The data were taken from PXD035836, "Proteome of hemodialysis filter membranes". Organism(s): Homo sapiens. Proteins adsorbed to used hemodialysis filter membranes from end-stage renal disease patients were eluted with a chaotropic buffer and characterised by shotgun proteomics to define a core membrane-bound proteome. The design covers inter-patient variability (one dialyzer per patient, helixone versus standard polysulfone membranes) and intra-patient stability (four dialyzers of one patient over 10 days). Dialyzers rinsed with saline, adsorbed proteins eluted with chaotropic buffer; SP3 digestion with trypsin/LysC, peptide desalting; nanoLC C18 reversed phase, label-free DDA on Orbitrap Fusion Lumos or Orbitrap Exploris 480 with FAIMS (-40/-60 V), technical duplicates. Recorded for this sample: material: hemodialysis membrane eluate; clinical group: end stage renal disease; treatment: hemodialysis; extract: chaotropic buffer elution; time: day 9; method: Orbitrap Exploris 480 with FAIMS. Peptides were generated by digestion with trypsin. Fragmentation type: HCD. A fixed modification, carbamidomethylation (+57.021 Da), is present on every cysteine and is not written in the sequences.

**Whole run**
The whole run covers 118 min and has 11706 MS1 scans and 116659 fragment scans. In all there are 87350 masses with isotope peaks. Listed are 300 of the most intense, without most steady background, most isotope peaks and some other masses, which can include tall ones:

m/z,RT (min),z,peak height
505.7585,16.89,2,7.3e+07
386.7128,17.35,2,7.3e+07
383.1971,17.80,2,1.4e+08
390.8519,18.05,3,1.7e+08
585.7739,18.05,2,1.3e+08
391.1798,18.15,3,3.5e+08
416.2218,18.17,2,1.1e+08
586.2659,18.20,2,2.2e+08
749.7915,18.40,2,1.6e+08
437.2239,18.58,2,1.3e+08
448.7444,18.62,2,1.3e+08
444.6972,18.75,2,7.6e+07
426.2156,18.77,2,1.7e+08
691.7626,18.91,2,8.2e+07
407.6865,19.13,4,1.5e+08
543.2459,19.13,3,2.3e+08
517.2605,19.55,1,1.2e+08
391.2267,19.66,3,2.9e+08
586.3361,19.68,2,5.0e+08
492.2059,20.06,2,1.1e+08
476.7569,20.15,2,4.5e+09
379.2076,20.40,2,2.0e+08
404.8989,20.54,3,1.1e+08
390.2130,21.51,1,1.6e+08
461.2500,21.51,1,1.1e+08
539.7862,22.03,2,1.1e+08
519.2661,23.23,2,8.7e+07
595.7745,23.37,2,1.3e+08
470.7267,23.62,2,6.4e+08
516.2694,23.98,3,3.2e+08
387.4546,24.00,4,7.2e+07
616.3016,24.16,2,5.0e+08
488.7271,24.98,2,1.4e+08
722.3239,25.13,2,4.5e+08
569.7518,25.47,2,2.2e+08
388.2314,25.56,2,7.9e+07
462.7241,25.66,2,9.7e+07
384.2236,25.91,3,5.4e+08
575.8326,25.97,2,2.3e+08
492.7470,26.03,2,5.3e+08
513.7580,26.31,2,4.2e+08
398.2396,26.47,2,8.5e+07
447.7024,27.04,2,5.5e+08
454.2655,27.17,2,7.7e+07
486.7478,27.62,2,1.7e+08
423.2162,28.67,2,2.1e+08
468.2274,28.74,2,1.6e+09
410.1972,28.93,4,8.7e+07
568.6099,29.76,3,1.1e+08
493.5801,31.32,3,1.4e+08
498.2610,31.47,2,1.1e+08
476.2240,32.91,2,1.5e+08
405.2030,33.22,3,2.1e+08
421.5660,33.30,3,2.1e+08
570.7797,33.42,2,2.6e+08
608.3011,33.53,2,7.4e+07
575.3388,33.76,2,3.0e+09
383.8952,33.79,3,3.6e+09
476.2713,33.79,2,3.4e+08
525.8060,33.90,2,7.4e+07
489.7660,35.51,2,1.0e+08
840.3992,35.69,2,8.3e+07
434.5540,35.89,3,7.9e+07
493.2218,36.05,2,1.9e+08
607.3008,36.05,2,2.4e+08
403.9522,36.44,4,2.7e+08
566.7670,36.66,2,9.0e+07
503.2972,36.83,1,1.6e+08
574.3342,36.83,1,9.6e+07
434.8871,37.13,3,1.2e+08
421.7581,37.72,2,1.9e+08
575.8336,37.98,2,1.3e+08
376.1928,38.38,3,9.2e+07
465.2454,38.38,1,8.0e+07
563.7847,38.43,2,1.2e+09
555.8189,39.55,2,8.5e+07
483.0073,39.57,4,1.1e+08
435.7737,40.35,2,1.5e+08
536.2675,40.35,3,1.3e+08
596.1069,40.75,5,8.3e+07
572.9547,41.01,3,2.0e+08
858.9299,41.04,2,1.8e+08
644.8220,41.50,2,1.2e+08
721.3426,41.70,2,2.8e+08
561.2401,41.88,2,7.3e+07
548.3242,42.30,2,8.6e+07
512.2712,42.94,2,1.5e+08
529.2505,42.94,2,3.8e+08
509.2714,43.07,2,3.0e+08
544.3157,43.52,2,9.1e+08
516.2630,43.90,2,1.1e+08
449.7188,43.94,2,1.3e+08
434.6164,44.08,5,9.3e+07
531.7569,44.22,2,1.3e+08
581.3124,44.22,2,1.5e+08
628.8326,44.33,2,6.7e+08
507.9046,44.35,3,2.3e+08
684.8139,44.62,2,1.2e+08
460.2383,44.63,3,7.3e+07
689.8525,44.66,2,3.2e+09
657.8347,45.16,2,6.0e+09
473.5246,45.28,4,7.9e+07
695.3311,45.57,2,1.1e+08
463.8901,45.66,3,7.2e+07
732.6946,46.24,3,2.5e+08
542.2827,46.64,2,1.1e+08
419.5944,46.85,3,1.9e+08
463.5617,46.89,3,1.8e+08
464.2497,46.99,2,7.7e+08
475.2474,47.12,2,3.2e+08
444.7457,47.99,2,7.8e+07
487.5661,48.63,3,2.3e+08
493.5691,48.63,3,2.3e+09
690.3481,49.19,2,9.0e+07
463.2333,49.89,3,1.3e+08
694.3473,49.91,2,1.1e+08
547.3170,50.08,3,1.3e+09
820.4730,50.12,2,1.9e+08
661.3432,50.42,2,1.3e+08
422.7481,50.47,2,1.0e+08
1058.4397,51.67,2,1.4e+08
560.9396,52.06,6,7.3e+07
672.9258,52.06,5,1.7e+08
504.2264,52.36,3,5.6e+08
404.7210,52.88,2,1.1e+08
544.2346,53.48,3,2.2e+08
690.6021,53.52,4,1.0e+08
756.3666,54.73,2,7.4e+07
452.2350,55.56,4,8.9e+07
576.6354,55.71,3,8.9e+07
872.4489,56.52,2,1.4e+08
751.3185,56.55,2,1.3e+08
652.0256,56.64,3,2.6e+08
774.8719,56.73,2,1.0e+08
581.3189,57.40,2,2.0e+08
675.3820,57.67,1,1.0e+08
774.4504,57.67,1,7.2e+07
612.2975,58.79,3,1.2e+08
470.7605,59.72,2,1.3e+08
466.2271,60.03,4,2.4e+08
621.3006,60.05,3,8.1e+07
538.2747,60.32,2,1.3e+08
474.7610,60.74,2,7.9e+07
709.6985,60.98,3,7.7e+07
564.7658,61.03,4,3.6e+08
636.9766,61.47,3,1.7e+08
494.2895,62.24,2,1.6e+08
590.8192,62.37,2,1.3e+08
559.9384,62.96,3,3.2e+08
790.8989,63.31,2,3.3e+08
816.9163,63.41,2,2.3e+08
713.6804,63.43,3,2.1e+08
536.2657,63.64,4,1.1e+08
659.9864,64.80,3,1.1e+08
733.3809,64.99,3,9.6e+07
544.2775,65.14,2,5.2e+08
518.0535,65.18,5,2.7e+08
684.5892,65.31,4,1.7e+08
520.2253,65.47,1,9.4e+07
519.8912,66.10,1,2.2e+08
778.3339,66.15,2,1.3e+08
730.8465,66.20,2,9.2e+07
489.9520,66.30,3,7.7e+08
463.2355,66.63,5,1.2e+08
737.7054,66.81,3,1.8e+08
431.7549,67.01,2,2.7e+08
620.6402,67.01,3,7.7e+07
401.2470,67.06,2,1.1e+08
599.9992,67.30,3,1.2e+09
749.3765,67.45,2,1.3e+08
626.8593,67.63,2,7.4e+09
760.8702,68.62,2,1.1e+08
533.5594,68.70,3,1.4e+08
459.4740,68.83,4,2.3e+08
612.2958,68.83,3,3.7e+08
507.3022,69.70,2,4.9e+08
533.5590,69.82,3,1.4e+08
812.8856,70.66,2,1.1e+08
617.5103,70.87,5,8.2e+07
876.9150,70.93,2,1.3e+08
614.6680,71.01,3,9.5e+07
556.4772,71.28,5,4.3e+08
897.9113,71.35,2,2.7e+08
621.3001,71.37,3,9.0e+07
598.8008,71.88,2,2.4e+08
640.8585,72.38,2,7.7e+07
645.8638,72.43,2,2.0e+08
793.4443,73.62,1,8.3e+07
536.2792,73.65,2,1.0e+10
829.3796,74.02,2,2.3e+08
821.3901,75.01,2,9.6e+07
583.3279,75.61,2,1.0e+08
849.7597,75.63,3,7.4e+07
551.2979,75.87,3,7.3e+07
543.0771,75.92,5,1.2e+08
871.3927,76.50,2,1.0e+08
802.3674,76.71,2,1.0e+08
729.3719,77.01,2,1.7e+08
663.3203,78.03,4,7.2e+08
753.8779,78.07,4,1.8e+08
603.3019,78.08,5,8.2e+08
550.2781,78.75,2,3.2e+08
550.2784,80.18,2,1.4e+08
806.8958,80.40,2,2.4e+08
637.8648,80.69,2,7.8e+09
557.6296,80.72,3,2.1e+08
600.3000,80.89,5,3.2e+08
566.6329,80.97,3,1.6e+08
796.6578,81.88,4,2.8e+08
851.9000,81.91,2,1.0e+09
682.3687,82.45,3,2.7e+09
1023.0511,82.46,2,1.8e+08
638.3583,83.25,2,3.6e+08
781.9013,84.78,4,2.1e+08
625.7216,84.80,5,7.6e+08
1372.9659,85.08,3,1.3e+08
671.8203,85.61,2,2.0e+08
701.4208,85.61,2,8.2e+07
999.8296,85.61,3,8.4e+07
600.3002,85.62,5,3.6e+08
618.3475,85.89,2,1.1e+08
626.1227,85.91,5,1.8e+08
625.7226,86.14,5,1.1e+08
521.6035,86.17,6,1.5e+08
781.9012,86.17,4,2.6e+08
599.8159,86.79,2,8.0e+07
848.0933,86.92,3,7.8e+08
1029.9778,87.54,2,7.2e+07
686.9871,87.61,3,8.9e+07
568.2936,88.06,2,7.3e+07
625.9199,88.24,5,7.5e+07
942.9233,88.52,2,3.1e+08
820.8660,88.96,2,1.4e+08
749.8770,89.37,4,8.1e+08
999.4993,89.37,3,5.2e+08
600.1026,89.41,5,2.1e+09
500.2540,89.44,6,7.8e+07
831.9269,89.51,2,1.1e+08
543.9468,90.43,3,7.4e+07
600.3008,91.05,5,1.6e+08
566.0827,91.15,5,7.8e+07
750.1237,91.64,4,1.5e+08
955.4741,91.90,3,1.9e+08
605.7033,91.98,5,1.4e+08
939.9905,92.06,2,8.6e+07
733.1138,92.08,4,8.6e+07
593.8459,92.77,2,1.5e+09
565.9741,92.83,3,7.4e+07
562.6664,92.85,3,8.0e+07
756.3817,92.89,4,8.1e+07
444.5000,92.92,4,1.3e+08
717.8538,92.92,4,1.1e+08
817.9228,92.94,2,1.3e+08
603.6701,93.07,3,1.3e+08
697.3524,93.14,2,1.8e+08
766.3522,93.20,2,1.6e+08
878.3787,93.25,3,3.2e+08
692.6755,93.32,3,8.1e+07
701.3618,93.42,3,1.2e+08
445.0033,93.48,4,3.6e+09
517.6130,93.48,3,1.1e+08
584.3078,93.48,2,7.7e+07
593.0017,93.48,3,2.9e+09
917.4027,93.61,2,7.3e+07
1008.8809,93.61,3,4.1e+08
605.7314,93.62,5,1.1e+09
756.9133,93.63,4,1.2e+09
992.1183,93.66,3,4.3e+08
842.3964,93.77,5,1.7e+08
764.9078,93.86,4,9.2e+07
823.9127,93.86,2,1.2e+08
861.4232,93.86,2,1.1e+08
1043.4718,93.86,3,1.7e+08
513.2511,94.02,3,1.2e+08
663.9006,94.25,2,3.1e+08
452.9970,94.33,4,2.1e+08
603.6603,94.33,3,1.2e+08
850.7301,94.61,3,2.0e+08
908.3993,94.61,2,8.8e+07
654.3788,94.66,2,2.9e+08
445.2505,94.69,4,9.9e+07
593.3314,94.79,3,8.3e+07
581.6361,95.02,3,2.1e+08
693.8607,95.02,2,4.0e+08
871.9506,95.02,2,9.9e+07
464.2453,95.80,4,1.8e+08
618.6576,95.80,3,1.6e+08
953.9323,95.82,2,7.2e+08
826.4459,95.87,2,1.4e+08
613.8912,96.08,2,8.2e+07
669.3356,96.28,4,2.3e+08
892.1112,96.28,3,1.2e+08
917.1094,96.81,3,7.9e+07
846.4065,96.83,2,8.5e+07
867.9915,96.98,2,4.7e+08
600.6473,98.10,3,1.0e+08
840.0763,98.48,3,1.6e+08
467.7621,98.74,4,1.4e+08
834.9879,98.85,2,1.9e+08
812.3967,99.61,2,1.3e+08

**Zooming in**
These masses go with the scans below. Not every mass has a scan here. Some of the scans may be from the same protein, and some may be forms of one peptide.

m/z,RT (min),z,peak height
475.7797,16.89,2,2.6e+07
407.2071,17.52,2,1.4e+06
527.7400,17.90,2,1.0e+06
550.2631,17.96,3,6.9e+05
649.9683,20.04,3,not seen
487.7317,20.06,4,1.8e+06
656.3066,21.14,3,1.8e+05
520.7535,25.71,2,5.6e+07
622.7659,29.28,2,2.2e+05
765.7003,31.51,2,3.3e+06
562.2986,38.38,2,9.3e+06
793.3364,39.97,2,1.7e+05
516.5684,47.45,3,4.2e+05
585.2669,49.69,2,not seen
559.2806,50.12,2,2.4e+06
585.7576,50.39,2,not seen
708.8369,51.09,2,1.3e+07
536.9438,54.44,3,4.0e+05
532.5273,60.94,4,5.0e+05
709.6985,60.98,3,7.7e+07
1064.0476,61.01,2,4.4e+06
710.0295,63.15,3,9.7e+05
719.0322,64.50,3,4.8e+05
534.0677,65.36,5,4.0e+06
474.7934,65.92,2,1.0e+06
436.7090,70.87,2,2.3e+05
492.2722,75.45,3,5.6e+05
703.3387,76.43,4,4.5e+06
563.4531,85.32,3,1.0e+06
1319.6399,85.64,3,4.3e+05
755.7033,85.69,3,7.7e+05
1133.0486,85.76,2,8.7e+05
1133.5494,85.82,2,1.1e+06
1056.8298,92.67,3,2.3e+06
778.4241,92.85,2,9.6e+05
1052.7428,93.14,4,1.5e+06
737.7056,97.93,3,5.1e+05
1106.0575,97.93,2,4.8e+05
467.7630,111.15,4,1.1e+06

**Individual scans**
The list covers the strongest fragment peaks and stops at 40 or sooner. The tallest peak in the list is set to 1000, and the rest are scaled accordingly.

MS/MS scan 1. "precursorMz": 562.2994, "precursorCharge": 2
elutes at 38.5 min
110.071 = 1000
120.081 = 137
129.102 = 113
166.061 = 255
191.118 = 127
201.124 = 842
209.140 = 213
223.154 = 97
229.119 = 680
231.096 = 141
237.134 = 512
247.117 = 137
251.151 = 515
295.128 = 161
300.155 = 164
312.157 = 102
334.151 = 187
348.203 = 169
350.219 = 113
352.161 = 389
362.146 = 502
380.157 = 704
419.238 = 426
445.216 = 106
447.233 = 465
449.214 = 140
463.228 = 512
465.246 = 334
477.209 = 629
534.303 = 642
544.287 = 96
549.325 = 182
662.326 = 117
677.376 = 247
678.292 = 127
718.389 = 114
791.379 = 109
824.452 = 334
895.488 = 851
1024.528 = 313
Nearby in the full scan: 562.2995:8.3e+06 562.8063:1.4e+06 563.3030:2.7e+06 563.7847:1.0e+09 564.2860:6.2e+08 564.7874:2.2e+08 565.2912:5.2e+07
Proposed sequence: VEAFQTTISK
How sure: 0.90
From: Proteasome activator complex subunit 2 (PSME2, Q9UL46)
Ions assigned: F immonium 120.081 | y1-H2O+ 129.102 | a2+ 201.124 | b2+ 229.119 | b3+ 300.155 | y5+ 549.325 | y7+ 824.452 | y8+ 895.488 | y9+ 1024.528

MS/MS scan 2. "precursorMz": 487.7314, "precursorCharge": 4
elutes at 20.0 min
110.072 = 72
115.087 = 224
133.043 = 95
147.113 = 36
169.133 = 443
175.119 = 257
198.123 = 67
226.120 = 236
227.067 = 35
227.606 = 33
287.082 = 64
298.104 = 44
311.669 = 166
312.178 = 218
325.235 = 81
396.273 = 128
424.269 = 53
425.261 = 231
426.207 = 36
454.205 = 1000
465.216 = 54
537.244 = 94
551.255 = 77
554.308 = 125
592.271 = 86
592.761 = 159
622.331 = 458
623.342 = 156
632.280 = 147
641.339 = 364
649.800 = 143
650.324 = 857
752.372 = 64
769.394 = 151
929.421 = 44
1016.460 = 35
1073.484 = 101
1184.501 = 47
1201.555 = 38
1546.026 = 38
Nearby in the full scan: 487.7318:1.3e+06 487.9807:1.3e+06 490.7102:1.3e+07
Proposed sequence: (pyro)-EDARPVPQGSCQSELHR
How sure: 0.75
From: Insulin-like growth factor-binding protein 4 (IGFBP4, P22692), if the peptide is right
Ions assigned: H immonium 110.072 | C(cam) immonium 133.043 | y1+ 175.119 | internal-PQ-CO 198.123 | internal-PQ 226.120 | b2+ 227.067 | b4++ 227.606 | b3+ 298.104 | y2+ 312.178 | internal-ARPV 424.269 | y3+ 425.261 | a4+ 426.207 | b4+ 454.205 | y7++ 465.216 | y9++ 537.244 | b5+ 551.255 | y4+ 554.308 | y10-H2O++ 592.271 | y10-NH3++ 592.761 | a6+ 622.331 | y5+ 641.339 | y11++ 649.800 | b6+ 650.324 | y6-NH3+ 752.372 | y6+ 769.394 | y7+ 929.421 | y8+ 1016.460 | y9+ 1073.484 | y10-NH3+ 1184.501 | y10+ 1201.555

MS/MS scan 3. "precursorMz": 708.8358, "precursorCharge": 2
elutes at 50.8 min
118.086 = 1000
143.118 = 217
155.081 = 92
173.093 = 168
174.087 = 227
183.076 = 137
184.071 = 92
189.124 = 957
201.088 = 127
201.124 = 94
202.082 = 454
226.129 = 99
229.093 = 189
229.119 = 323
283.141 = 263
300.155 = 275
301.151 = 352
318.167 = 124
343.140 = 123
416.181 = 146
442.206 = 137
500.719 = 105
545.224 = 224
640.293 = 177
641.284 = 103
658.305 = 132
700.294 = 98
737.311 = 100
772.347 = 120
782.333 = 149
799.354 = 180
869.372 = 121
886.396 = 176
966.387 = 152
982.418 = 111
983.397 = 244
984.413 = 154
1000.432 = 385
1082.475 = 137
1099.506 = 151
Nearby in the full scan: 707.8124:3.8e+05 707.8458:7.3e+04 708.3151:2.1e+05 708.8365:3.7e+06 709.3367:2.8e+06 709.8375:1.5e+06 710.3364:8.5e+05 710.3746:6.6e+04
Proposed sequence: NSVDELNNNVEAV
How sure: 0.99
From: Fibrinogen beta chain (FGB, P02675)
Ions assigned: y1+ 118.086 | internal-EA-CO 173.093 | a2+ 174.087 | internal-EA-H2O 183.076 | b2-H2O+ 184.071 | y2+ 189.124 | internal-EA 201.088 | internal-VE-CO 201.124 | b2+ 202.082 | internal-NN 229.093 | internal-VE 229.119 | b3-H2O+ 283.141 | y3-H2O+ 300.155 | b3+ 301.151 | y3+ 318.167 | b4+ 416.181 | internal-NNNV 442.206 | b5+ 545.224 | b6-H2O+ 640.293 | b6-NH3+ 641.284 | b6+ 658.305 | b7+ 772.347 | b8-NH3+ 869.372 | b8+ 886.396 | b9-H2O+ 982.418 | b9-NH3+ 983.397 | b9+ 1000.432 | b10-NH3+ 1082.475 | b10+ 1099.506

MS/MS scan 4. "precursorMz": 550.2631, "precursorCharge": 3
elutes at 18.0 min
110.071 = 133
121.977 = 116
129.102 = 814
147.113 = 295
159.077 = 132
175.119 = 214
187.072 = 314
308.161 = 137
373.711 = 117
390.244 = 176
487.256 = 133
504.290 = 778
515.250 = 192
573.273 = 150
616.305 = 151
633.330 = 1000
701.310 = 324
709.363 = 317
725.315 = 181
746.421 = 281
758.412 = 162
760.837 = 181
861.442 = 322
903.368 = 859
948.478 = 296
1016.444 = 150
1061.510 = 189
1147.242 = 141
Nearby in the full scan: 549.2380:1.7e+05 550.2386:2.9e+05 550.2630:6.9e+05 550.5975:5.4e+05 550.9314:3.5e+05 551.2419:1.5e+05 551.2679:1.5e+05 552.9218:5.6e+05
Proposed sequence: KENGMPMDIVNTSGR
How sure: 0.90
From: Neuroplastin (NPTN, Q9Y639)
Ions assigned: y1+ 175.119 | y6-H2O++ 308.161 | y7++ 373.711 | y6-NH3+ 616.305 | y6+ 633.330 | y7+ 746.421 | y14++ 760.837 | y8+ 861.442 | b8+ 903.368 | b9+ 1016.444

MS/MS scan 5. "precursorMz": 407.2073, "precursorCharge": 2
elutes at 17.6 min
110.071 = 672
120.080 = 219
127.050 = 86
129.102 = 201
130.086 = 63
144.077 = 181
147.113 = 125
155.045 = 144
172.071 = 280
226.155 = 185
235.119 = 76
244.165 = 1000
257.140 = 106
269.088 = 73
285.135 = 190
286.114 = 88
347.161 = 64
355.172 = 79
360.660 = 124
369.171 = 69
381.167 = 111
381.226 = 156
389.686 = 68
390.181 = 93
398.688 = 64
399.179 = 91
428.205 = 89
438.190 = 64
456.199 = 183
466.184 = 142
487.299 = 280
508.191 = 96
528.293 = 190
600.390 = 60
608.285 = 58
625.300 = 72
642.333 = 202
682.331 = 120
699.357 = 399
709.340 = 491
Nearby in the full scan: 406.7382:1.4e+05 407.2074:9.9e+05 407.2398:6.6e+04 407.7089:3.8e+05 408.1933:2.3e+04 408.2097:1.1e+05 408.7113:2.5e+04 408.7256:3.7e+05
Proposed sequence: NGNFHPK
How sure: 0.90
From: Insulin-like growth factor-binding protein 4 (IGFBP4, P22692)
Ions assigned: H immonium 110.071 | F immonium 120.080 | y1-H2O+ 129.102 | y1-NH3+ 130.086 | a2+ 144.077 | y1+ 147.113 | b2-NH3+ 155.045 | b2+ 172.071 | y2-H2O+ 226.155 | internal-HP 235.119 | y2+ 244.165 | internal-FH-CO 257.140 | b3-NH3+ 269.088 | internal-FH 285.135 | b3+ 286.114 | y3+ 381.226 | prec-NH3++ 398.688 | internal-NFH 399.179 | internal-GNFH 456.199 | y4+ 528.293 | y5+ 642.333 | y6-NH3+ 682.331 | y6+ 699.357

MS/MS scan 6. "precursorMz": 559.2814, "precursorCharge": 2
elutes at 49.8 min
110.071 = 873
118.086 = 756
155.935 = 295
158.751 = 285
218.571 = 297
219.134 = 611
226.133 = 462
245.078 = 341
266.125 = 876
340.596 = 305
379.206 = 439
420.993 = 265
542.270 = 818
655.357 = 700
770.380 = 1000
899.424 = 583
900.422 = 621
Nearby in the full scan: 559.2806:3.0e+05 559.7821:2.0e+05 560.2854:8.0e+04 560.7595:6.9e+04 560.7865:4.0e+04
Proposed sequence: HQLYIDETV
How sure: 0.99
From: Fibrinogen beta chain (FGB, P02675)
Ions assigned: H immonium 110.071 | y1+ 118.086 | y2+ 219.134 | internal-DE 245.078 | b2+ 266.125 | b3+ 379.206 | b4+ 542.270 | b5+ 655.357 | b6+ 770.380 | b7+ 899.424 | b7+ iso1 900.422

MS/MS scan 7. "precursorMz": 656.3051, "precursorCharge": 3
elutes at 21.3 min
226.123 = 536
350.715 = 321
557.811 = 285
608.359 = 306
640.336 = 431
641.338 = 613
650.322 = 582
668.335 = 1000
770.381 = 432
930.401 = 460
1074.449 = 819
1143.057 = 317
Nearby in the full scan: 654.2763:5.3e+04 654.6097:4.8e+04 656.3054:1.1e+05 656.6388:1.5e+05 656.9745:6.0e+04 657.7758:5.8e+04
Proposed sequence: EDARPVPQGSCQ(deam)SELHR
How sure: 0.90
From: Insulin-like growth factor-binding protein 4 (IGFBP4, P22692)
Ions assigned: a6+ 640.336 | y5+ 641.338 | b6-H2O+ 650.322 | b6+ 668.335 | y6+ 770.381 | y7+ 930.401 | y9+ 1074.449

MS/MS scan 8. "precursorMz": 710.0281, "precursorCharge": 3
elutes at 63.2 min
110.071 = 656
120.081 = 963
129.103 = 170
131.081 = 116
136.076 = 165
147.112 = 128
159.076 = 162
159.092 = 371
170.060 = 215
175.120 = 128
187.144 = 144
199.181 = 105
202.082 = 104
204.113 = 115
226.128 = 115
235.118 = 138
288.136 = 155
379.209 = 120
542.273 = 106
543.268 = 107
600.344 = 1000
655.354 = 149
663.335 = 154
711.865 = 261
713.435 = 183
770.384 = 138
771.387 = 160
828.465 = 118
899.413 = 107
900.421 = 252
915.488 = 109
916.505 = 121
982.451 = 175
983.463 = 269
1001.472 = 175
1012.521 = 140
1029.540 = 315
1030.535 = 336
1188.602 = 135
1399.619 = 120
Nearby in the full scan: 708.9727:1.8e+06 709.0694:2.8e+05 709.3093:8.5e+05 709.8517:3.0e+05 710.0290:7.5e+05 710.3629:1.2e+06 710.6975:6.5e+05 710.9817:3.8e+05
Against scan 6, this peptide measures about 1010.51 Da heavier. Recurring here: that scan's b3+, b4+, b5+, b6+ and b7+.
Proposed sequence: HQLYIDETVNSN(deam)IPTNLR
How sure: 0.99
From: Fibrinogen beta chain (FGB, P02675)
Ions assigned: H immonium 110.071 | Y immonium 136.076 | y1+ 175.120 | internal-NS 202.082 | b3+ 379.209 | b4+ 542.273 | y5+ 600.344 | b5+ 655.354 | y6+ 713.435 | b6+ 770.384 | y7+ 828.465 | b7+ 899.413 | y8+ 915.488 | b8-H2O+ 982.451 | b8-NH3+ 983.463 | y9-NH3+ 1012.521 | y9+ 1029.540 | y9+ iso1 1030.535

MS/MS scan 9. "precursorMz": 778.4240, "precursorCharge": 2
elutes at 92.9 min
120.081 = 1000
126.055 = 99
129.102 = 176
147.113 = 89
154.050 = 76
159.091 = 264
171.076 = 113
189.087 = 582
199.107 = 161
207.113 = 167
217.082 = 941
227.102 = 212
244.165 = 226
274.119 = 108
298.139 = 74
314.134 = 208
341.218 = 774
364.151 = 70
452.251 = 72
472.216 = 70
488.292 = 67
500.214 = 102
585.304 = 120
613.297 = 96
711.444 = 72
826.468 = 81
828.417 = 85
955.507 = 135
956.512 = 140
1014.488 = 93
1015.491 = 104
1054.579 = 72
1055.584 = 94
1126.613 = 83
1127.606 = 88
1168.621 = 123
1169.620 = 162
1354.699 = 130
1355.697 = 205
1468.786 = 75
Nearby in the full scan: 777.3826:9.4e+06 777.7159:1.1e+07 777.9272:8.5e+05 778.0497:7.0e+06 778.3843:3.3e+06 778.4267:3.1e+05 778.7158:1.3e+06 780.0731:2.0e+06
Proposed sequence: SK(me)ESVPEFPLSPPK
How sure: 0.10
Next best: KPFSIEDVEVAPPK (confidence 0.10); SKESVPE(me)FPLSPPK (confidence 0.10); SKE(me)SVPEFPLSPPK (confidence 0.10)
From: Stathmin (STMN1, P16949), if the peptide is right
Ions assigned, taking the likeliest candidate: F immonium 120.081 | y1-H2O+ 129.102 | y1+ 147.113 | y2+ 244.165 | y3+ 341.218

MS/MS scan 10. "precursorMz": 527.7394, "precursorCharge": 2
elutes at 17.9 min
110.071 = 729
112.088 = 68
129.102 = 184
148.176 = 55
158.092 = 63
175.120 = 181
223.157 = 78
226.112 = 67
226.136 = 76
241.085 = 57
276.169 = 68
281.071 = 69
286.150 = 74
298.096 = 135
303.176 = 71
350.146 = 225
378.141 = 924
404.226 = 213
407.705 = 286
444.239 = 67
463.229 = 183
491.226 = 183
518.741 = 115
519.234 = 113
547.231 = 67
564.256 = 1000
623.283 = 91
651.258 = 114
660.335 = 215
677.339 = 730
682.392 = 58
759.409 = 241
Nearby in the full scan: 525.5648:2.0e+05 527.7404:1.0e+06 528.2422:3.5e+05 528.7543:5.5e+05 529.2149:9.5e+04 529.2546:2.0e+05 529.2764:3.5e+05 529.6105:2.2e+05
Proposed sequence: (pyro)-EEHLCTQR
How sure: 0.75
From: Isoform 2 of Tropomyosin alpha-3 chain (TPM3, P06753-2), if the peptide is right
Ions assigned: H immonium 110.071 | R-NH3 immonium 112.088 | y1-NH3+ 158.092 | y1+ 175.120 | b2+ 241.085 | y2-NH3+ 286.150 | y2+ 303.176 | a3+ 350.146 | b3+ 378.141 | y3+ 404.226 | y6++ 407.705 | a4+ 463.229 | b4+ 491.226 | prec-H2O++ 518.741 | prec-NH3++ 519.234 | y4-NH3+ 547.231 | y4+ 564.256 | b5+ 651.258 | y5+ 677.339

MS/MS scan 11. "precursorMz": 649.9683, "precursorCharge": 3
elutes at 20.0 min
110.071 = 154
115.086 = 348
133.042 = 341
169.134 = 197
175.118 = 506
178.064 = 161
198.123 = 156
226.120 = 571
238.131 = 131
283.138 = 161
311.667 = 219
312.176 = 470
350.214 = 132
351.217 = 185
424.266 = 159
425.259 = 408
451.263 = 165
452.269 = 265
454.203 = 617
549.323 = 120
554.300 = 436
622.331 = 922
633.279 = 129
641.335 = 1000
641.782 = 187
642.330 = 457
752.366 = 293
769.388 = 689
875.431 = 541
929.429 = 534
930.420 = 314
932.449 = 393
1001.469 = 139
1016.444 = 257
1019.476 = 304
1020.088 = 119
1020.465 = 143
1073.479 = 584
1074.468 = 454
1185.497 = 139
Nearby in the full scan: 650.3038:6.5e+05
Proposed sequence: (pyro)-EDARPVPQGSCQSELHR
How sure: 0.35
From: Insulin-like growth factor-binding protein 4 (IGFBP4, P22692), if the peptide is right
Ions assigned: H immonium 110.071 | C(cam) immonium 133.042 | y1+ 175.118 | internal-PQG 283.138 | y2+ 312.176 | internal-ARPV 424.266 | y3+ 425.259 | b4+ 454.203 | y4+ 554.300 | y5+ 641.335 | y6-NH3+ 752.366 | y6+ 769.388 | b8+ 875.431 | y7+ 929.429 | b9+ 932.449 | b10-H2O+ 1001.469 | y8+ 1016.444 | b10+ 1019.476 | y9+ 1073.479

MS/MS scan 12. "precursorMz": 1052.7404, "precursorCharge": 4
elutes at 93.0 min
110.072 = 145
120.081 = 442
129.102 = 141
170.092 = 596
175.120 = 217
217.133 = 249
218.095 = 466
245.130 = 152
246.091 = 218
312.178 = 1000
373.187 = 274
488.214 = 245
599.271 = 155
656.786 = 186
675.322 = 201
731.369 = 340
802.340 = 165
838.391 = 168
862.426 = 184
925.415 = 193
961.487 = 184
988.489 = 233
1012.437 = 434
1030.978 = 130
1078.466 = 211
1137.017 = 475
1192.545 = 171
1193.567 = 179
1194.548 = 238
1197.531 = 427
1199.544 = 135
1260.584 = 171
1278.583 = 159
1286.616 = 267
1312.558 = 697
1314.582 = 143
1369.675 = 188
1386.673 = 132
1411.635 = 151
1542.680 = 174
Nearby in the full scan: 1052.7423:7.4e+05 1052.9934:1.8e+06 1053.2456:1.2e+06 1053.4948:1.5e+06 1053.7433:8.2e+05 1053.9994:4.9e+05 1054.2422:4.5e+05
Proposed sequence: NMPFQDGQEFELSISVLPDKYQVMVN(deam)GQSSYTFDHR
How sure: 0.90
From: Galectin-10 (CLC, Q05315)
Ions assigned: H immonium 110.072 | F immonium 120.081 | y1+ 175.120 | internal-PF-CO 217.133 | a2+ 218.095 | internal-PF 245.130 | b2+ 246.091 | y2+ 312.178 | internal-PFQ 373.187 | internal-PFQD 488.214 | y10++ 599.271 | y11++ 656.786 | y5+ 675.322 | y6+ 838.391 | y7+ 925.415 | y8+ 1012.437 | y17++ 1030.978 | y19++ 1137.017 | y20++ 1193.567 | y10+ 1197.531 | y22++ 1286.616 | y11+ 1312.558 | y24++ 1386.673 | y12+ 1411.635 | y13+ 1542.680

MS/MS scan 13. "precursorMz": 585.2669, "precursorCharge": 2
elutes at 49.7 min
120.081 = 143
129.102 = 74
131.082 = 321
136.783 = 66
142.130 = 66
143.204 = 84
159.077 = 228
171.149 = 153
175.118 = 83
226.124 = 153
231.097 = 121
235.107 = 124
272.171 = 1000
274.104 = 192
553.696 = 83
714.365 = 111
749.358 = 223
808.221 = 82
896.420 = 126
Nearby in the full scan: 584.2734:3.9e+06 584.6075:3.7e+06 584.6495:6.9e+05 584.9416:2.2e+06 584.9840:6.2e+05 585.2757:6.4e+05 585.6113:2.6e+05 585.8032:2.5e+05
Proposed sequence: SADFTNFDPR
How sure: 0.99
From: Carbonic anhydrase 2 (CA2, P00918)
Ions assigned: F immonium 120.081 | a2+ 131.082 | b2+ 159.077 | y1+ 175.118 | y2+ 272.171 | b3+ 274.104 | y6+ 749.358 | y7+ 896.420

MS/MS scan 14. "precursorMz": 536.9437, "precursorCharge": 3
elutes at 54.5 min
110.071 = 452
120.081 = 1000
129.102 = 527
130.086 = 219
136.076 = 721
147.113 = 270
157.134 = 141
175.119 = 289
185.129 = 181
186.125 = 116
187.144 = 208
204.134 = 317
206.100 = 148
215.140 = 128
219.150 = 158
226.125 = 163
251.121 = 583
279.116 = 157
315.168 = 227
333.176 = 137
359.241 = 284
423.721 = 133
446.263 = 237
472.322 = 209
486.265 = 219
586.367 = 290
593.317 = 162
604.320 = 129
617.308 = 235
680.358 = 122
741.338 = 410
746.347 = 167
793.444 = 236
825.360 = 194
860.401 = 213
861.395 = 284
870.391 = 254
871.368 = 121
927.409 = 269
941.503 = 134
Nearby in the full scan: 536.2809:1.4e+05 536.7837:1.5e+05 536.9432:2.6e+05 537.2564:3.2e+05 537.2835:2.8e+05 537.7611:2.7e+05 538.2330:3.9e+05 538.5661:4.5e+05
Proposed sequence: SREIMENYNIALR
How sure: 0.99
From: Complement factor H (CFH, P08603) (or a close relative)
Ions assigned: Y immonium 136.076 | y1+ 175.119 | b2-H2O+ 226.125 | y3+ 359.241 | y7-NH3++ 423.721 | y4+ 472.322 | b4+ 486.265 | y5+ 586.367 | b5+ 617.308 | b6+ 746.347 | b7+ 860.401

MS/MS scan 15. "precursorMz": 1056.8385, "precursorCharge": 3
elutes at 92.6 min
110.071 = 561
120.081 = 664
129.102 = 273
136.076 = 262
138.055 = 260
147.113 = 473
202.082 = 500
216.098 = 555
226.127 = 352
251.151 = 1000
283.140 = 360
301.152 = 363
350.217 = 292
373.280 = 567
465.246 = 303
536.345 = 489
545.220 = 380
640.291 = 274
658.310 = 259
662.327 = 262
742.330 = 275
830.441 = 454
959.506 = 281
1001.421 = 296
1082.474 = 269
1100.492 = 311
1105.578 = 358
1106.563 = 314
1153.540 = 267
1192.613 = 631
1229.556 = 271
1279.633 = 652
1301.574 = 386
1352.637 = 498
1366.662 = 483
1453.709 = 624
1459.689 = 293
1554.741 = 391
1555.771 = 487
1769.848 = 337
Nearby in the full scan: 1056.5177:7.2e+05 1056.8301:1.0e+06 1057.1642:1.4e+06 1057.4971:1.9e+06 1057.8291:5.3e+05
Proposed sequence: NSVDELNNN(deam)VEAVSQTSSSSFQYMYLLK
How sure: 0.40
Next best: NSVDELNN(deam)NVEAVSQTSSSSFQYMYLLK (confidence 0.25); NSVDELN(deam)NNVEAVSQTSSSSFQYMYLLK (confidence 0.20)
The fragments leave the site open.
From: Fibrinogen beta chain (FGB, P02675)
Ions assigned, taking the likeliest candidate: F immonium 120.081 | y1-H2O+ 129.102 | Y immonium 136.076 | y1+ 147.113 | b2+ 202.082 | internal-SQ 216.098 | b3-H2O+ 283.140 | b3+ 301.152 | y3+ 373.280 | y4+ 536.345 | b5+ 545.220 | b6-H2O+ 640.291 | b6+ 658.310 | y6+ 830.441 | b9+ 1001.421 | b10-H2O+ 1082.474 | b10+ 1100.492 | y8+ 1105.578 | y9+ 1192.613 | y10+ 1279.633 | y11+ 1366.662 | y12+ 1453.709 | y13+ 1554.741 | y15+ 1769.848

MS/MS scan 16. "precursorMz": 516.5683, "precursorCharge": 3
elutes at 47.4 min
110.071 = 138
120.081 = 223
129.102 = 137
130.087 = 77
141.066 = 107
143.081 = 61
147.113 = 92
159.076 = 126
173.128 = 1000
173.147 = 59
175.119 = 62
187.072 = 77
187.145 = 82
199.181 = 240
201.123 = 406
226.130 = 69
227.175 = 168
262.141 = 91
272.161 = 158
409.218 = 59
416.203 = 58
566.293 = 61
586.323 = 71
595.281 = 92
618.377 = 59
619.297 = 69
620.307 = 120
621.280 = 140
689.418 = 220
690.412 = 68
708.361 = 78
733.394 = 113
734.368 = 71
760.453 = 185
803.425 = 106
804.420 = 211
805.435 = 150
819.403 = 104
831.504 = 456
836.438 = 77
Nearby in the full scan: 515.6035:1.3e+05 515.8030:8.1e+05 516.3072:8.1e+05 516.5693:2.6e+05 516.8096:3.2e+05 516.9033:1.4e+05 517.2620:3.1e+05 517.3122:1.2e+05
Proposed sequence: GELDCHQLADSFR
How sure: 0.99
From: Insulin-like growth factor-binding protein 4 (IGFBP4, P22692)
Ions assigned: H immonium 110.071 | F immonium 120.081 | a2+ 159.076 | y1+ 175.119 | b2+ 187.072 | a3+ 272.161 | y3+ 409.218 | y5+ 595.281 | y6+ 708.361 | y7-NH3+ 819.403 | y7+ 836.438

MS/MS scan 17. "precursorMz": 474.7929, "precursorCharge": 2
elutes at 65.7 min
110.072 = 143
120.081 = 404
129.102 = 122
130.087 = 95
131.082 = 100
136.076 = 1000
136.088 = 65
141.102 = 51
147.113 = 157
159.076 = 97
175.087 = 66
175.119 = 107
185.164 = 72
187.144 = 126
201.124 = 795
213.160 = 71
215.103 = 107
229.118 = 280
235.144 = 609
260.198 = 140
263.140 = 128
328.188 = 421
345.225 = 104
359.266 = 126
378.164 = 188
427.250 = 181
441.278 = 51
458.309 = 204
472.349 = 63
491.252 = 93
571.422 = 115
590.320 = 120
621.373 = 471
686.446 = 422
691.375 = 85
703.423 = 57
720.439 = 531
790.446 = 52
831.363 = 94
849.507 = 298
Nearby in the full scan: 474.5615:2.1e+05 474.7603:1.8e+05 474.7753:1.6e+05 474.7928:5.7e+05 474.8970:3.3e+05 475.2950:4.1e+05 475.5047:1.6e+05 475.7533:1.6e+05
Proposed sequence: VYDVLVLK
How sure: 0.99
From: Lymphocyte antigen 6 complex locus protein G6f (LY6G6F, Q5SQ64)
Ions assigned: y1-H2O+ 129.102 | y1-NH3+ 130.087 | Y immonium 136.076 | y1+ 147.113 | internal-VL-CO 185.164 | internal-VL 213.160 | internal-DV 215.103 | a2+ 235.144 | y2+ 260.198 | b2+ 263.140 | internal-DVL 328.188 | y3+ 359.266 | b3+ 378.164 | y4+ 472.349 | internal-YDVL 491.252 | y5+ 571.422 | b5+ 590.320 | y6+ 686.446 | y7+ 849.507

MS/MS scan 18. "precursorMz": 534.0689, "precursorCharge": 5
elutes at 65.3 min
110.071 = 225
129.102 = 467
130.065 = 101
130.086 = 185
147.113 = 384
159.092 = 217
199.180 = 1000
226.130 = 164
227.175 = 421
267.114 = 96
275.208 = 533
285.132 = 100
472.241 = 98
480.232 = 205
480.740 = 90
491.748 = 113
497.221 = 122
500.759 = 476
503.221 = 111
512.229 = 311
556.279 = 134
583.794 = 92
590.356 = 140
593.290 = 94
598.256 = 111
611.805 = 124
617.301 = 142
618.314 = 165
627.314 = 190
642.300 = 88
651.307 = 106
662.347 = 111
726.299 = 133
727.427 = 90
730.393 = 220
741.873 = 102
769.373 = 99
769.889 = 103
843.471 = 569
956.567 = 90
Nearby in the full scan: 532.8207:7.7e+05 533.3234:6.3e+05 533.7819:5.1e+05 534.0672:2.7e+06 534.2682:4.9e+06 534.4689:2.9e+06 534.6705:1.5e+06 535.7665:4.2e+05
Proposed sequence: LIQFHFHWGSLDGQGSEHTVDKK
How sure: 0.90
From: Carbonic anhydrase 2 (CA2, P00918)
Ions assigned: H immonium 110.071 | y1-H2O+ 129.102 | y1-NH3+ 130.086 | y1+ 147.113 | W immonium 159.092 | a2+ 199.180 | b2+ 227.175 | y2+ 275.208 | internal-FH 285.132 | y8++ 472.241 | y9-H2O++ 491.748 | y9++ 500.759 | b14+++ 556.279 | b9++ 583.794 | y5+ 590.356 | y11++ 593.290 | b10-H2O++ 618.314 | b10++ 627.314 | y12-NH3++ 642.300 | y14-H2O++ 741.873 | b13++ 769.889

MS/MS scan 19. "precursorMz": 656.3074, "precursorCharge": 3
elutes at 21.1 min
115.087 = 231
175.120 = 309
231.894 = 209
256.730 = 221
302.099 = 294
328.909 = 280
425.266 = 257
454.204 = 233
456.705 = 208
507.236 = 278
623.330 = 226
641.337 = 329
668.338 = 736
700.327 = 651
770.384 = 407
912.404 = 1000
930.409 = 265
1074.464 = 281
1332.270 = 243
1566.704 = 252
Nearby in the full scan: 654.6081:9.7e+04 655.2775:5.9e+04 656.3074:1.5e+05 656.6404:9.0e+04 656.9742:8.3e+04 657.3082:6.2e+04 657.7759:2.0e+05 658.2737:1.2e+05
The same precursor as scan 7 and at about the same time. The peaks in common include scan 7's b6+, y5+, y6+, y7+ and y9+.
Proposed sequence: EDARPVPQGSCQ(deam)SELHR
How sure: 0.90
From: Insulin-like growth factor-binding protein 4 (IGFBP4, P22692)
Ions assigned: y1+ 175.120 | y3+ 425.266 | b4-H2O+ 454.204 | y7-H2O++ 456.705 | y5-H2O+ 623.330 | y5+ 641.337 | b6+ 668.338 | y6+ 770.384 | y7-H2O+ 912.404 | y7+ 930.409 | y9+ 1074.464

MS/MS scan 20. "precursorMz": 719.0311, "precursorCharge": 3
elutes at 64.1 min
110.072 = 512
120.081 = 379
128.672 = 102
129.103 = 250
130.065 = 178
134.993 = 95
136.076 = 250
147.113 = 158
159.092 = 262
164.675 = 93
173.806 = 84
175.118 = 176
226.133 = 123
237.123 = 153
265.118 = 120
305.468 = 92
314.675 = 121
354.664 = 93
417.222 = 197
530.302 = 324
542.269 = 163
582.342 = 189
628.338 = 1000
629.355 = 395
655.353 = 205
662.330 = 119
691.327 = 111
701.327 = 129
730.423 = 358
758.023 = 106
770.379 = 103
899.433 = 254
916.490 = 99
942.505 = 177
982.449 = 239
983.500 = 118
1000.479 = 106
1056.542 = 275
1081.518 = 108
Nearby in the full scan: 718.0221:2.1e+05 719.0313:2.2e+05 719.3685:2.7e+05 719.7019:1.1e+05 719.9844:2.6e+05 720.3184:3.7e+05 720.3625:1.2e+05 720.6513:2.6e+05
Relative to scan 8, the neutral mass is about 27.01 Da heavier. Recurring here: scan 8's b4+, b5+, b6+, b7+ and y1+. Shifted by that mass: that scan's y8+ to 942.505, y9+ to 1056.542.
Proposed sequence: HQLYIDETVNSNIPT(fo)NLR
How sure: 0.85
From: Fibrinogen beta chain (FGB, P02675)
Ions assigned: H immonium 110.072 | Y immonium 136.076 | y1+ 175.118 | y5++ 314.675 | b4+ 542.269 | y5+ 628.338 | b5+ 655.353 | b6+ 770.379 | b7+ 899.433 | y8+ 942.505 | b8-H2O+ 982.449 | b8+ 1000.479 | y9+ 1056.542 | b9-H2O+ 1081.518

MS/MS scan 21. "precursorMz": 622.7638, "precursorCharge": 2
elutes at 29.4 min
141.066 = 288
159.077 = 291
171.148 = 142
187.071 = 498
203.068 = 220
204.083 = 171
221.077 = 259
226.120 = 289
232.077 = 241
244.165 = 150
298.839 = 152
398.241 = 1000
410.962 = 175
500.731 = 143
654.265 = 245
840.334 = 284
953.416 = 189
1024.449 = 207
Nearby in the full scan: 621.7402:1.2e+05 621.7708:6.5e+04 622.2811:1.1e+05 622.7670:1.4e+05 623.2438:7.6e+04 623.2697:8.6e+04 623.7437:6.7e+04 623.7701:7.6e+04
Proposed sequence: GELDCHQLADS
How sure: 0.90
From: Insulin-like growth factor-binding protein 4 (IGFBP4, P22692)
Ions assigned: a2+ 159.077 | b2+ 187.071 | y2-H2O+ 203.068 | y2+ 221.077 | b7+ 840.334 | b8+ 953.416 | b9+ 1024.449

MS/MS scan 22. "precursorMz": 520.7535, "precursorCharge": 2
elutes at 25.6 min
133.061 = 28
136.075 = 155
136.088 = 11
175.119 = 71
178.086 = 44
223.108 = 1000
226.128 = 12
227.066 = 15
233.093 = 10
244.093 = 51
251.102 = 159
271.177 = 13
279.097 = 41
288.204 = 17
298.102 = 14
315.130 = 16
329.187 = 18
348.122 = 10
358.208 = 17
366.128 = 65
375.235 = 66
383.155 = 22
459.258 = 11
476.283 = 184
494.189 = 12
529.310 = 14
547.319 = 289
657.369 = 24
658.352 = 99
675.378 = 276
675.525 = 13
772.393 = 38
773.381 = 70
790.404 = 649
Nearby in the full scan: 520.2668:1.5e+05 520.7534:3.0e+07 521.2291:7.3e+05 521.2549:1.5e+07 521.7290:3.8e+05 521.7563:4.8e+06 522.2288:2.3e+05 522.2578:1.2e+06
Proposed sequence: SYDQATSLR
How sure: 0.99
From: Carbonic anhydrase 2 (CA2, P00918)
Ions assigned: Y immonium 136.075 | y1+ 175.119 | a2+ 223.108 | b2-H2O+ 233.093 | internal-DQ 244.093 | b2+ 251.102 | y2-NH3+ 271.177 | internal-YD 279.097 | y2+ 288.204 | internal-DQA 315.130 | y6-H2O++ 329.187 | b3-H2O+ 348.122 | y3-NH3+ 358.208 | b3+ 366.128 | y3+ 375.235 | y4-NH3+ 459.258 | y4+ 476.283 | b4+ 494.189 | y5-H2O+ 529.310 | y5+ 547.319 | y6-H2O+ 657.369 | y6-NH3+ 658.352 | y6+ 675.378 | y7-H2O+ 772.393 | y7-NH3+ 773.381 | y7+ 790.404

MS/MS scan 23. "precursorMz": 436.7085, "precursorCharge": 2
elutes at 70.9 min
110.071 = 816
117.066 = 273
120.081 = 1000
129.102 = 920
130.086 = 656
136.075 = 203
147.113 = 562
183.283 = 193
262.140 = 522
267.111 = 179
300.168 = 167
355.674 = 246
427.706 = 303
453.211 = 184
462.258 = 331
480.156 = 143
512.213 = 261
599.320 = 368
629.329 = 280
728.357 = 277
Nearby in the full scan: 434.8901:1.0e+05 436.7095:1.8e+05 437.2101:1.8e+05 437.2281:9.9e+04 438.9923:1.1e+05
Proposed sequence: GSEHTVDK
How sure: 0.99
From: Carbonic anhydrase 2 (CA2, P00918)
Ions assigned: H immonium 110.071 | a2+ 117.066 | y1-H2O+ 129.102 | y1-NH3+ 130.086 | y1+ 147.113 | y2+ 262.140 | internal-EH 267.111 | y6-H2O++ 355.674 | prec-H2O++ 427.706 | internal-HTVD 453.211 | y4+ 462.258 | b5+ 512.213 | y5+ 599.320 | y6+ 728.357

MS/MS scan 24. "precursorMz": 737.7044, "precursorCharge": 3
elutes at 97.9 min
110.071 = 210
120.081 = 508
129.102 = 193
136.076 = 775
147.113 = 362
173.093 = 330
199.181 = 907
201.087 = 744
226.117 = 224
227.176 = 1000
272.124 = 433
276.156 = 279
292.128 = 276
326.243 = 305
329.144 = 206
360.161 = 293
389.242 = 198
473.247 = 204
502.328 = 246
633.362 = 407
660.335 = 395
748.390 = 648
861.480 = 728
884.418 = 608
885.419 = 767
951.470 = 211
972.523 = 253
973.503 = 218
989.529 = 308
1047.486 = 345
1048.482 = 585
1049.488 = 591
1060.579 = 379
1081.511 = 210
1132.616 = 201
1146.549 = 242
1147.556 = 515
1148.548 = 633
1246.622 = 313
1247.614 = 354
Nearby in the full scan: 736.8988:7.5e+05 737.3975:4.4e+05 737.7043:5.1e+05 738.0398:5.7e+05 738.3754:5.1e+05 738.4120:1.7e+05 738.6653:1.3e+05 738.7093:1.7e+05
Proposed sequence: AEAFQLYQEAAQLDMLLEK
How sure: 0.99
From: Flotillin-1 (FLOT1, O75955)
Ions assigned: F immonium 120.081 | y1-H2O+ 129.102 | Y immonium 136.076 | y1+ 147.113 | a2+ 173.093 | internal-LL-CO 199.181 | b2+ 201.087 | internal-LL 227.176 | b3+ 272.124 | y2+ 276.156 | internal-YQ 292.128 | internal-QEA 329.144 | internal-LDM 360.161 | y3+ 389.242 | y4+ 502.328 | y5+ 633.362 | b6+ 660.335 | y6+ 748.390 | y7+ 861.480 | b8+ 951.470 | y8-NH3+ 972.523 | y8+ 989.529 | y9+ 1060.579

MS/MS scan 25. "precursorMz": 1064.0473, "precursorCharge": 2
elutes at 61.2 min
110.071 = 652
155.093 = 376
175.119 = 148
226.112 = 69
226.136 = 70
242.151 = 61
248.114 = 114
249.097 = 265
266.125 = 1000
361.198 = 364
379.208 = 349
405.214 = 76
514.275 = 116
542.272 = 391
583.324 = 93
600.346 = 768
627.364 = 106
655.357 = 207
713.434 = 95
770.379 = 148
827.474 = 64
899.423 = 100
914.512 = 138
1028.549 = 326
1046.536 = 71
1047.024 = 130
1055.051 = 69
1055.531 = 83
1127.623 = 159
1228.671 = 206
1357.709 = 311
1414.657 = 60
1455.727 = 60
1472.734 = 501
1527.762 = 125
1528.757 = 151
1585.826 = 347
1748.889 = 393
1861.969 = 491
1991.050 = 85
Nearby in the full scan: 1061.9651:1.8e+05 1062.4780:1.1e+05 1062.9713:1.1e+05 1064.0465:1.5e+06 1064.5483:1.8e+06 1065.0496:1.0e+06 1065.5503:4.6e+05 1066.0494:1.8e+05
Relative to scan 8, the neutral mass is about 0.98 Da lighter. The peaks in common include that scan's b3+, b4+, b5+, b6+, b7+, y1+, y5+ and y6+. Shifted by that mass: scan 8's y7+ to 827.474, y8+ to 914.512, y9+ to 1028.549.
Proposed sequence: HQLYIDETVNSNIPTNLR
How sure: 0.99
From: Fibrinogen beta chain (FGB, P02675)
Ions assigned: H immonium 110.071 | y1+ 175.119 | internal-QL 242.151 | b2-H2O+ 248.114 | b2-NH3+ 249.097 | b2+ 266.125 | b3-H2O+ 361.198 | b3+ 379.208 | internal-QLY 405.214 | a4+ 514.275 | b4+ 542.272 | y5-NH3+ 583.324 | y5+ 600.346 | a5+ 627.364 | b5+ 655.357 | y6+ 713.434 | b6+ 770.379 | y7+ 827.474 | b7+ 899.423 | y8+ 914.512 | y9+ 1028.549 | prec-H2O++ 1055.051 | prec-NH3++ 1055.531 | y10+ 1127.623 | y11+ 1228.671 | y12+ 1357.709 | b12+ 1414.657 | y13-NH3+ 1455.727 | y13+ 1472.734 | b13+ 1527.762 | b13+ iso1 1528.757 | y14+ 1585.826 | y15+ 1748.889 | y16+ 1861.969

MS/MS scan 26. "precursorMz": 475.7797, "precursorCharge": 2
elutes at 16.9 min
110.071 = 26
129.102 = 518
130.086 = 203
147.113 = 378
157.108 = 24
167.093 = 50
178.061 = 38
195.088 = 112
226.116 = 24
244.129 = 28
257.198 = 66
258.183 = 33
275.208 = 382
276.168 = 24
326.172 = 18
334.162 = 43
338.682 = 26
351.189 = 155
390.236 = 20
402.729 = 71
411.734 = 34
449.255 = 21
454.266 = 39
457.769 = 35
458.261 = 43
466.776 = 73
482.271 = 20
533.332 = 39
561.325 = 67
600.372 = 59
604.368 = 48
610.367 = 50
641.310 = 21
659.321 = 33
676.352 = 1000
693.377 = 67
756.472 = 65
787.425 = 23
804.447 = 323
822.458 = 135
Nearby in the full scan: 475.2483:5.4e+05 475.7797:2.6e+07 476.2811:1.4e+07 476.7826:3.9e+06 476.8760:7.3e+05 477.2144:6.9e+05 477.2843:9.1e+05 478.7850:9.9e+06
Proposed sequence: GHRPLDKK
How sure: 0.99
From: Fibrinogen beta chain (FGB, P02675)
Ions assigned: H immonium 110.071 | y1-H2O+ 129.102 | y1-NH3+ 130.086 | y1+ 147.113 | a2+ 167.093 | b2+ 195.088 | internal-DK 244.129 | y2-H2O+ 257.198 | y2-NH3+ 258.183 | y2+ 275.208 | internal-PLD 326.172 | b3-NH3+ 334.162 | b6++ 338.682 | b3+ 351.189 | y3+ 390.236 | b7++ 402.729 | internal-PLDK 454.266 | prec-H2O++ 466.776 | internal-RPLD 482.271 | a5+ 533.332 | b5+ 561.325 | y5+ 600.372 | b6-NH3+ 659.321 | b6+ 676.352 | y6+ 756.472 | b7-NH3+ 787.425 | b7+ 804.447

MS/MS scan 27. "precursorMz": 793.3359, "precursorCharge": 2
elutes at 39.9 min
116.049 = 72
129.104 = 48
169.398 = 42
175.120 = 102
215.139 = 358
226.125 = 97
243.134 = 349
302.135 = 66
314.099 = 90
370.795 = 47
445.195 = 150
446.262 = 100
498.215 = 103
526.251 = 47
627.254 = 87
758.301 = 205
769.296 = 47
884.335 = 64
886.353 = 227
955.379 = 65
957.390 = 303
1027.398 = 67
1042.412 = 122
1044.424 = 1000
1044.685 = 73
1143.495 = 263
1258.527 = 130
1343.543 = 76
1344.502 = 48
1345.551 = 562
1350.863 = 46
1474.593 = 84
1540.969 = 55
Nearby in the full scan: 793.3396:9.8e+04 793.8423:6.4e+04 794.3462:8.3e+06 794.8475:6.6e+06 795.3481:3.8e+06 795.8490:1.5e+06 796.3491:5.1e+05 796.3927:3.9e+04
Proposed sequence: LESDVSAQM(ox)E(-h2o)YCR
How sure: 0.70
Next best: LESDVS(-h2o)AQM(ox)EYCR (confidence 0.05)
The fragments leave the site open.
From: Fibrinogen beta chain (FGB, P02675), if the peptide is right
Ions assigned, taking the likeliest candidate: y1+ 175.120 | a2+ 215.139 | b2+ 243.134 | internal-SDV 302.135 | b4+ 445.195 | y3+ 498.215 | b5-H2O+ 526.251 | y6+ 884.335 | y7+ 955.379 | y8+ 1042.412 | y11+ 1343.543

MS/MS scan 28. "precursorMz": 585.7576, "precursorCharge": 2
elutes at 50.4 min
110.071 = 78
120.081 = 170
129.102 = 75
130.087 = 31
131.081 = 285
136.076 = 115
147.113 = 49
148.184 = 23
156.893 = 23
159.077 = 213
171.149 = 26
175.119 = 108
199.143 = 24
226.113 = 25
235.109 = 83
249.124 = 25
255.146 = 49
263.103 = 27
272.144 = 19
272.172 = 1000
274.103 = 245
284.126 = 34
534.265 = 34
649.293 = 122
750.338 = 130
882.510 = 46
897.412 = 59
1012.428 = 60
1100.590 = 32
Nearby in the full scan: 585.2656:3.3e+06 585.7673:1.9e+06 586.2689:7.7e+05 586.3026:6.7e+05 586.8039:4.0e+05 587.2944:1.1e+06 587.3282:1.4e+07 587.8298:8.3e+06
Relative to scan 13, this peptide measures about 0.98 Da heavier. Shared peaks include scan 13's b2+, b3+, y1+ and y2+. Moved by the same mass: that scan's y6+ to 750.338, y7+ to 897.412.
Proposed sequence: SADFTN(deam)FDPR
How sure: 0.99
From: Carbonic anhydrase 2 (CA2, P00918)
Ions assigned: F immonium 120.081 | a2+ 131.081 | b2+ 159.077 | y1+ 175.119 | internal-DF-CO 235.109 | internal-FT 249.124 | y2-NH3+ 255.146 | internal-DF 263.103 | y2+ 272.172 | b3+ 274.103 | y4+ 534.265 | y5+ 649.293 | y6+ 750.338 | y7+ 897.412 | y8+ 1012.428

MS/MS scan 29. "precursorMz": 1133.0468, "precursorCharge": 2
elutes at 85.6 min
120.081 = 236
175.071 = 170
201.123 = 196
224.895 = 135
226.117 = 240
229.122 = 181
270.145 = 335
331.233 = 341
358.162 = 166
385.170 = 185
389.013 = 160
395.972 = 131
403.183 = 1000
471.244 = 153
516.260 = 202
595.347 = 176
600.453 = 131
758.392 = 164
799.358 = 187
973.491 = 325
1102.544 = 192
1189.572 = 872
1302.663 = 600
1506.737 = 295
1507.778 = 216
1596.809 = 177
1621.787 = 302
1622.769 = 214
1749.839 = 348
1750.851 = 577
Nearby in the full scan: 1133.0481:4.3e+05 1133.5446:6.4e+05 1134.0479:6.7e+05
Proposed sequence: SSIDIENGFISESQYTYALK
How sure: 0.99
From: Complement factor H (CFH, P08603)
Ions assigned: F immonium 120.081 | b2+ 175.071 | internal-SI 201.123 | b3-H2O+ 270.145 | y3+ 331.233 | internal-DIE 358.162 | b4-H2O+ 385.170 | b4+ 403.183 | internal-IDIE 471.244 | b5+ 516.260 | y5+ 595.347 | b8-NH3+ 799.358 | y8+ 973.491 | y9+ 1102.544 | y10+ 1189.572 | y11+ 1302.663 | y13+ 1506.737 | y15+ 1749.839 | y15+ iso1 1750.851

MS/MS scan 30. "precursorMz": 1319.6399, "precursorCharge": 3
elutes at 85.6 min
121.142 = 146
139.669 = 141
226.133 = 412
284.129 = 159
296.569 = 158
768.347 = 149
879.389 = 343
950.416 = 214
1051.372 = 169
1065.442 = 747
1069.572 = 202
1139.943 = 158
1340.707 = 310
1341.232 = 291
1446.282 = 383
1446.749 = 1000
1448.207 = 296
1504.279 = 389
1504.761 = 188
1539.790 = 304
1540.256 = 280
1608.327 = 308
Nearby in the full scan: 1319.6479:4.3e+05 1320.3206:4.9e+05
Proposed sequence: APDAGGCLHADPDLGVLCPTGCQLQEALLQ(deam)QERPIR
How sure: 0.15
Next best: APDAGGCLHADPDLGVLCPTGCQLQEALLQQ(deam)ERPIR (confidence 0.15); APDAGGCLHADPDLGVLCPTGCQLQ(deam)EALLQQERPIR (confidence 0.15); APDAGGCLHADPDLGVLCPTGCQ(deam)LQEALLQQERPIR (confidence 0.15)
The fragments leave the site open.
From: Fibrinogen beta chain (FGB, P02675), if the peptide is right
Ions assigned, taking the likeliest candidate: b3+ 284.129 | b9+ 879.389 | b10+ 950.416 | b11+ 1065.442 | y18++ 1069.572 | y23++ 1340.707 | y25++ 1446.749 | y26++ 1504.279 | y27++ 1539.790 | y28++ 1608.327

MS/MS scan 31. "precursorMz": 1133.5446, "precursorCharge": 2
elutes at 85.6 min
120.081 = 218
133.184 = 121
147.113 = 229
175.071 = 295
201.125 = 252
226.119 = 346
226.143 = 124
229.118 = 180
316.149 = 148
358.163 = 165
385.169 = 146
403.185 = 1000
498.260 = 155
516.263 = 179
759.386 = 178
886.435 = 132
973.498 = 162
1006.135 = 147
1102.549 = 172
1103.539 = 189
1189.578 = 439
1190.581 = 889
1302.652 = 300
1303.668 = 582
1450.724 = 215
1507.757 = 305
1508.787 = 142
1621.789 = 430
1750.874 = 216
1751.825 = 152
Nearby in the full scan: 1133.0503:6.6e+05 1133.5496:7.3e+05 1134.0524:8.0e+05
Proposed sequence: SSIDIEN(deam)GFISESQYTYALK
How sure: 0.35
Next best: SSIDIENGFISESQ(deam)YTYALK (confidence 0.15)
The fragments leave the site open.
From: Complement factor H (CFH, P08603), if the peptide is right
Ions assigned, taking the likeliest candidate: F immonium 120.081 | y1+ 147.113 | b2+ 175.071 | internal-SI 201.125 | internal-ID 229.118 | internal-SID 316.149 | internal-DIE 358.163 | b4-H2O+ 385.169 | b4+ 403.185 | b5-H2O+ 498.260 | b5+ 516.263 | y8+ 973.498 | y9+ 1102.549 | y10+ 1189.578 | y11+ 1302.652 | y14+ 1621.789

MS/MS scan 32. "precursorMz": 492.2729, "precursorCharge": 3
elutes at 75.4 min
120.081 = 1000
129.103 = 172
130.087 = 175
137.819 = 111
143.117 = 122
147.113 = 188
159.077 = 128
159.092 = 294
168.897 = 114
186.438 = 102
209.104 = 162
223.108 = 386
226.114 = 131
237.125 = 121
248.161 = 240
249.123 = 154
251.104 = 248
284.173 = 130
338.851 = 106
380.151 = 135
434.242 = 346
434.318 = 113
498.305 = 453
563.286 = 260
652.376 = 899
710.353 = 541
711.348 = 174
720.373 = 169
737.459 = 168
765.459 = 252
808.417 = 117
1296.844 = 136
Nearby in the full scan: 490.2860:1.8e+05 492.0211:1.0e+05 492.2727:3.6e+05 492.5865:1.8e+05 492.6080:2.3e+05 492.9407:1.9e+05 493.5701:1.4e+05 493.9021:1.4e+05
Proposed sequence: IRVEPGLFEWTK
How sure: 0.98
From: Ubiquitin-associated and SH3 domain-containing protein B (UBASH3B, Q8TF42) (or a close relative)
Ions assigned: F immonium 120.081 | y1-H2O+ 129.103 | y1-NH3+ 130.087 | y1+ 147.113 | W immonium 159.092 | y2+ 248.161 | y3+ 434.242 | b4+ 498.305 | y4+ 563.286 | b6+ 652.376 | y5+ 710.353 | b7+ 765.459

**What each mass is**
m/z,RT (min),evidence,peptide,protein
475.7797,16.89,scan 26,GHRPLDKK,FGB
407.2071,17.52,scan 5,NGNFHPK,IGFBP4
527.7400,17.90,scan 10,(pyro)-EEHLCTQR (uncertain),"TPM3, if the peptide is right"
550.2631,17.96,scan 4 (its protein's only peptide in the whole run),KENGMPMDIVNTSGR,NPTN (rests on one peptide)
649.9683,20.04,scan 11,(pyro)-EDARPVPQGSCQSELHR (only a guess),"IGFBP4, if the peptide is right"
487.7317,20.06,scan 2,(pyro)-EDARPVPQGSCQSELHR (uncertain),"IGFBP4, if the peptide is right"
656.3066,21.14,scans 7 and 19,EDARPVPQGSCQ(deam)SELHR,IGFBP4
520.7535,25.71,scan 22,SYDQATSLR,CA2
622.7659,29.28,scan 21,GELDCHQLADS,IGFBP4
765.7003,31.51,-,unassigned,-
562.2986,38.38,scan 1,VEAFQTTISK,PSME2
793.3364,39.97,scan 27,LESDVSAQM(ox)E(-h2o)YCR (uncertain),"FGB, if the peptide is right"
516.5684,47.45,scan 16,GELDCHQLADSFR,IGFBP4
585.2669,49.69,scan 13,SADFTNFDPR,CA2
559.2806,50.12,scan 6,HQLYIDETV,FGB
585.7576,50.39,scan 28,SADFTN(deam)FDPR,CA2
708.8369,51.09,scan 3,NSVDELNNNVEAV,FGB
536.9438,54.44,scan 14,SREIMENYNIALR,CFH (or a close relative)
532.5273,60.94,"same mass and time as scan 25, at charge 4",HQLYIDETVNSNIPTNLR,FGB
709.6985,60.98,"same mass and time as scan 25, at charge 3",HQLYIDETVNSNIPTNLR,FGB
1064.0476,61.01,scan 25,HQLYIDETVNSNIPTNLR,FGB
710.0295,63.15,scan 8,HQLYIDETVNSN(deam)IPTNLR,FGB
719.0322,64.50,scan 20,HQLYIDETVNSNIPT(fo)NLR,FGB
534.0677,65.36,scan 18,LIQFHFHWGSLDGQGSEHTVDKK,CA2
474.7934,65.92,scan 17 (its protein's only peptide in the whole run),VYDVLVLK,LY6G6F (rests on one peptide)
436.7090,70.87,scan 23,GSEHTVDK,CA2
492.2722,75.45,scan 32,IRVEPGLFEWTK,UBASH3B (or a close relative)
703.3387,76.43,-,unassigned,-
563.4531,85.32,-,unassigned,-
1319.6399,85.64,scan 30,APDAGGCLHADPDLGVLCPTGCQLQEALLQ(deam)QERPIR (only a guess),"FGB, if the peptide is right"
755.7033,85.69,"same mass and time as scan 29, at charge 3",SSIDIENGFISESQYTYALK,CFH
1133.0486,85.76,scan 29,SSIDIENGFISESQYTYALK,CFH
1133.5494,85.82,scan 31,SSIDIEN(deam)GFISESQYTYALK (only a guess),"CFH, if the peptide is right"
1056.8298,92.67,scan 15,NSVDELNNN(deam)VEAVSQTSSSSFQYMYLLK (site uncertain),FGB
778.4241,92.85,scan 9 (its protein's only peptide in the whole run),SK(me)ESVPEFPLSPPK (only a guess),"STMN1, if the peptide is right (rests on one peptide)"
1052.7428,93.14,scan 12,NMPFQDGQEFELSISVLPDKYQVMVN(deam)GQSSYTFDHR,CLC
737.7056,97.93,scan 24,AEAFQLYQEAAQLDMLLEK,FLOT1
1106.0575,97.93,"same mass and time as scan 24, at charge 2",AEAFQLYQEAAQLDMLLEK,FLOT1
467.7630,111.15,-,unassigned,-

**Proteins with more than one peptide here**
- Scans 3, 6, 8, 15, 20, 25 and 26: 5 peptides of Fibrinogen beta chain (FGB, P02675). These scans cover residues 45-52, 125-152 and 179-196 of its 491 residues. Scans 27 and 30 may belong here too.
- Scans 5, 7, 16, 19 and 21: 4 peptides of Insulin-like growth factor-binding protein 4 (IGFBP4, P22692). These scans cover residues 164-180, 207-213 and 245-257 of its 258 residues. Scans 2 and 11 may belong here too.
- Scans 13, 18, 22, 23 and 28: 4 peptides of Carbonic anhydrase 2 (CA2, P00918). These scans cover residues 50-58, 90-112 and 172-181 of its 260 residues.
- Scans 14 and 29: 2 peptides of Complement factor H (CFH, P08603). These scans cover residues 451-470 and 1170-1182 of its 1231 residues. 1 of the peptides could also come from a close relative. Scan 31 may belong here too.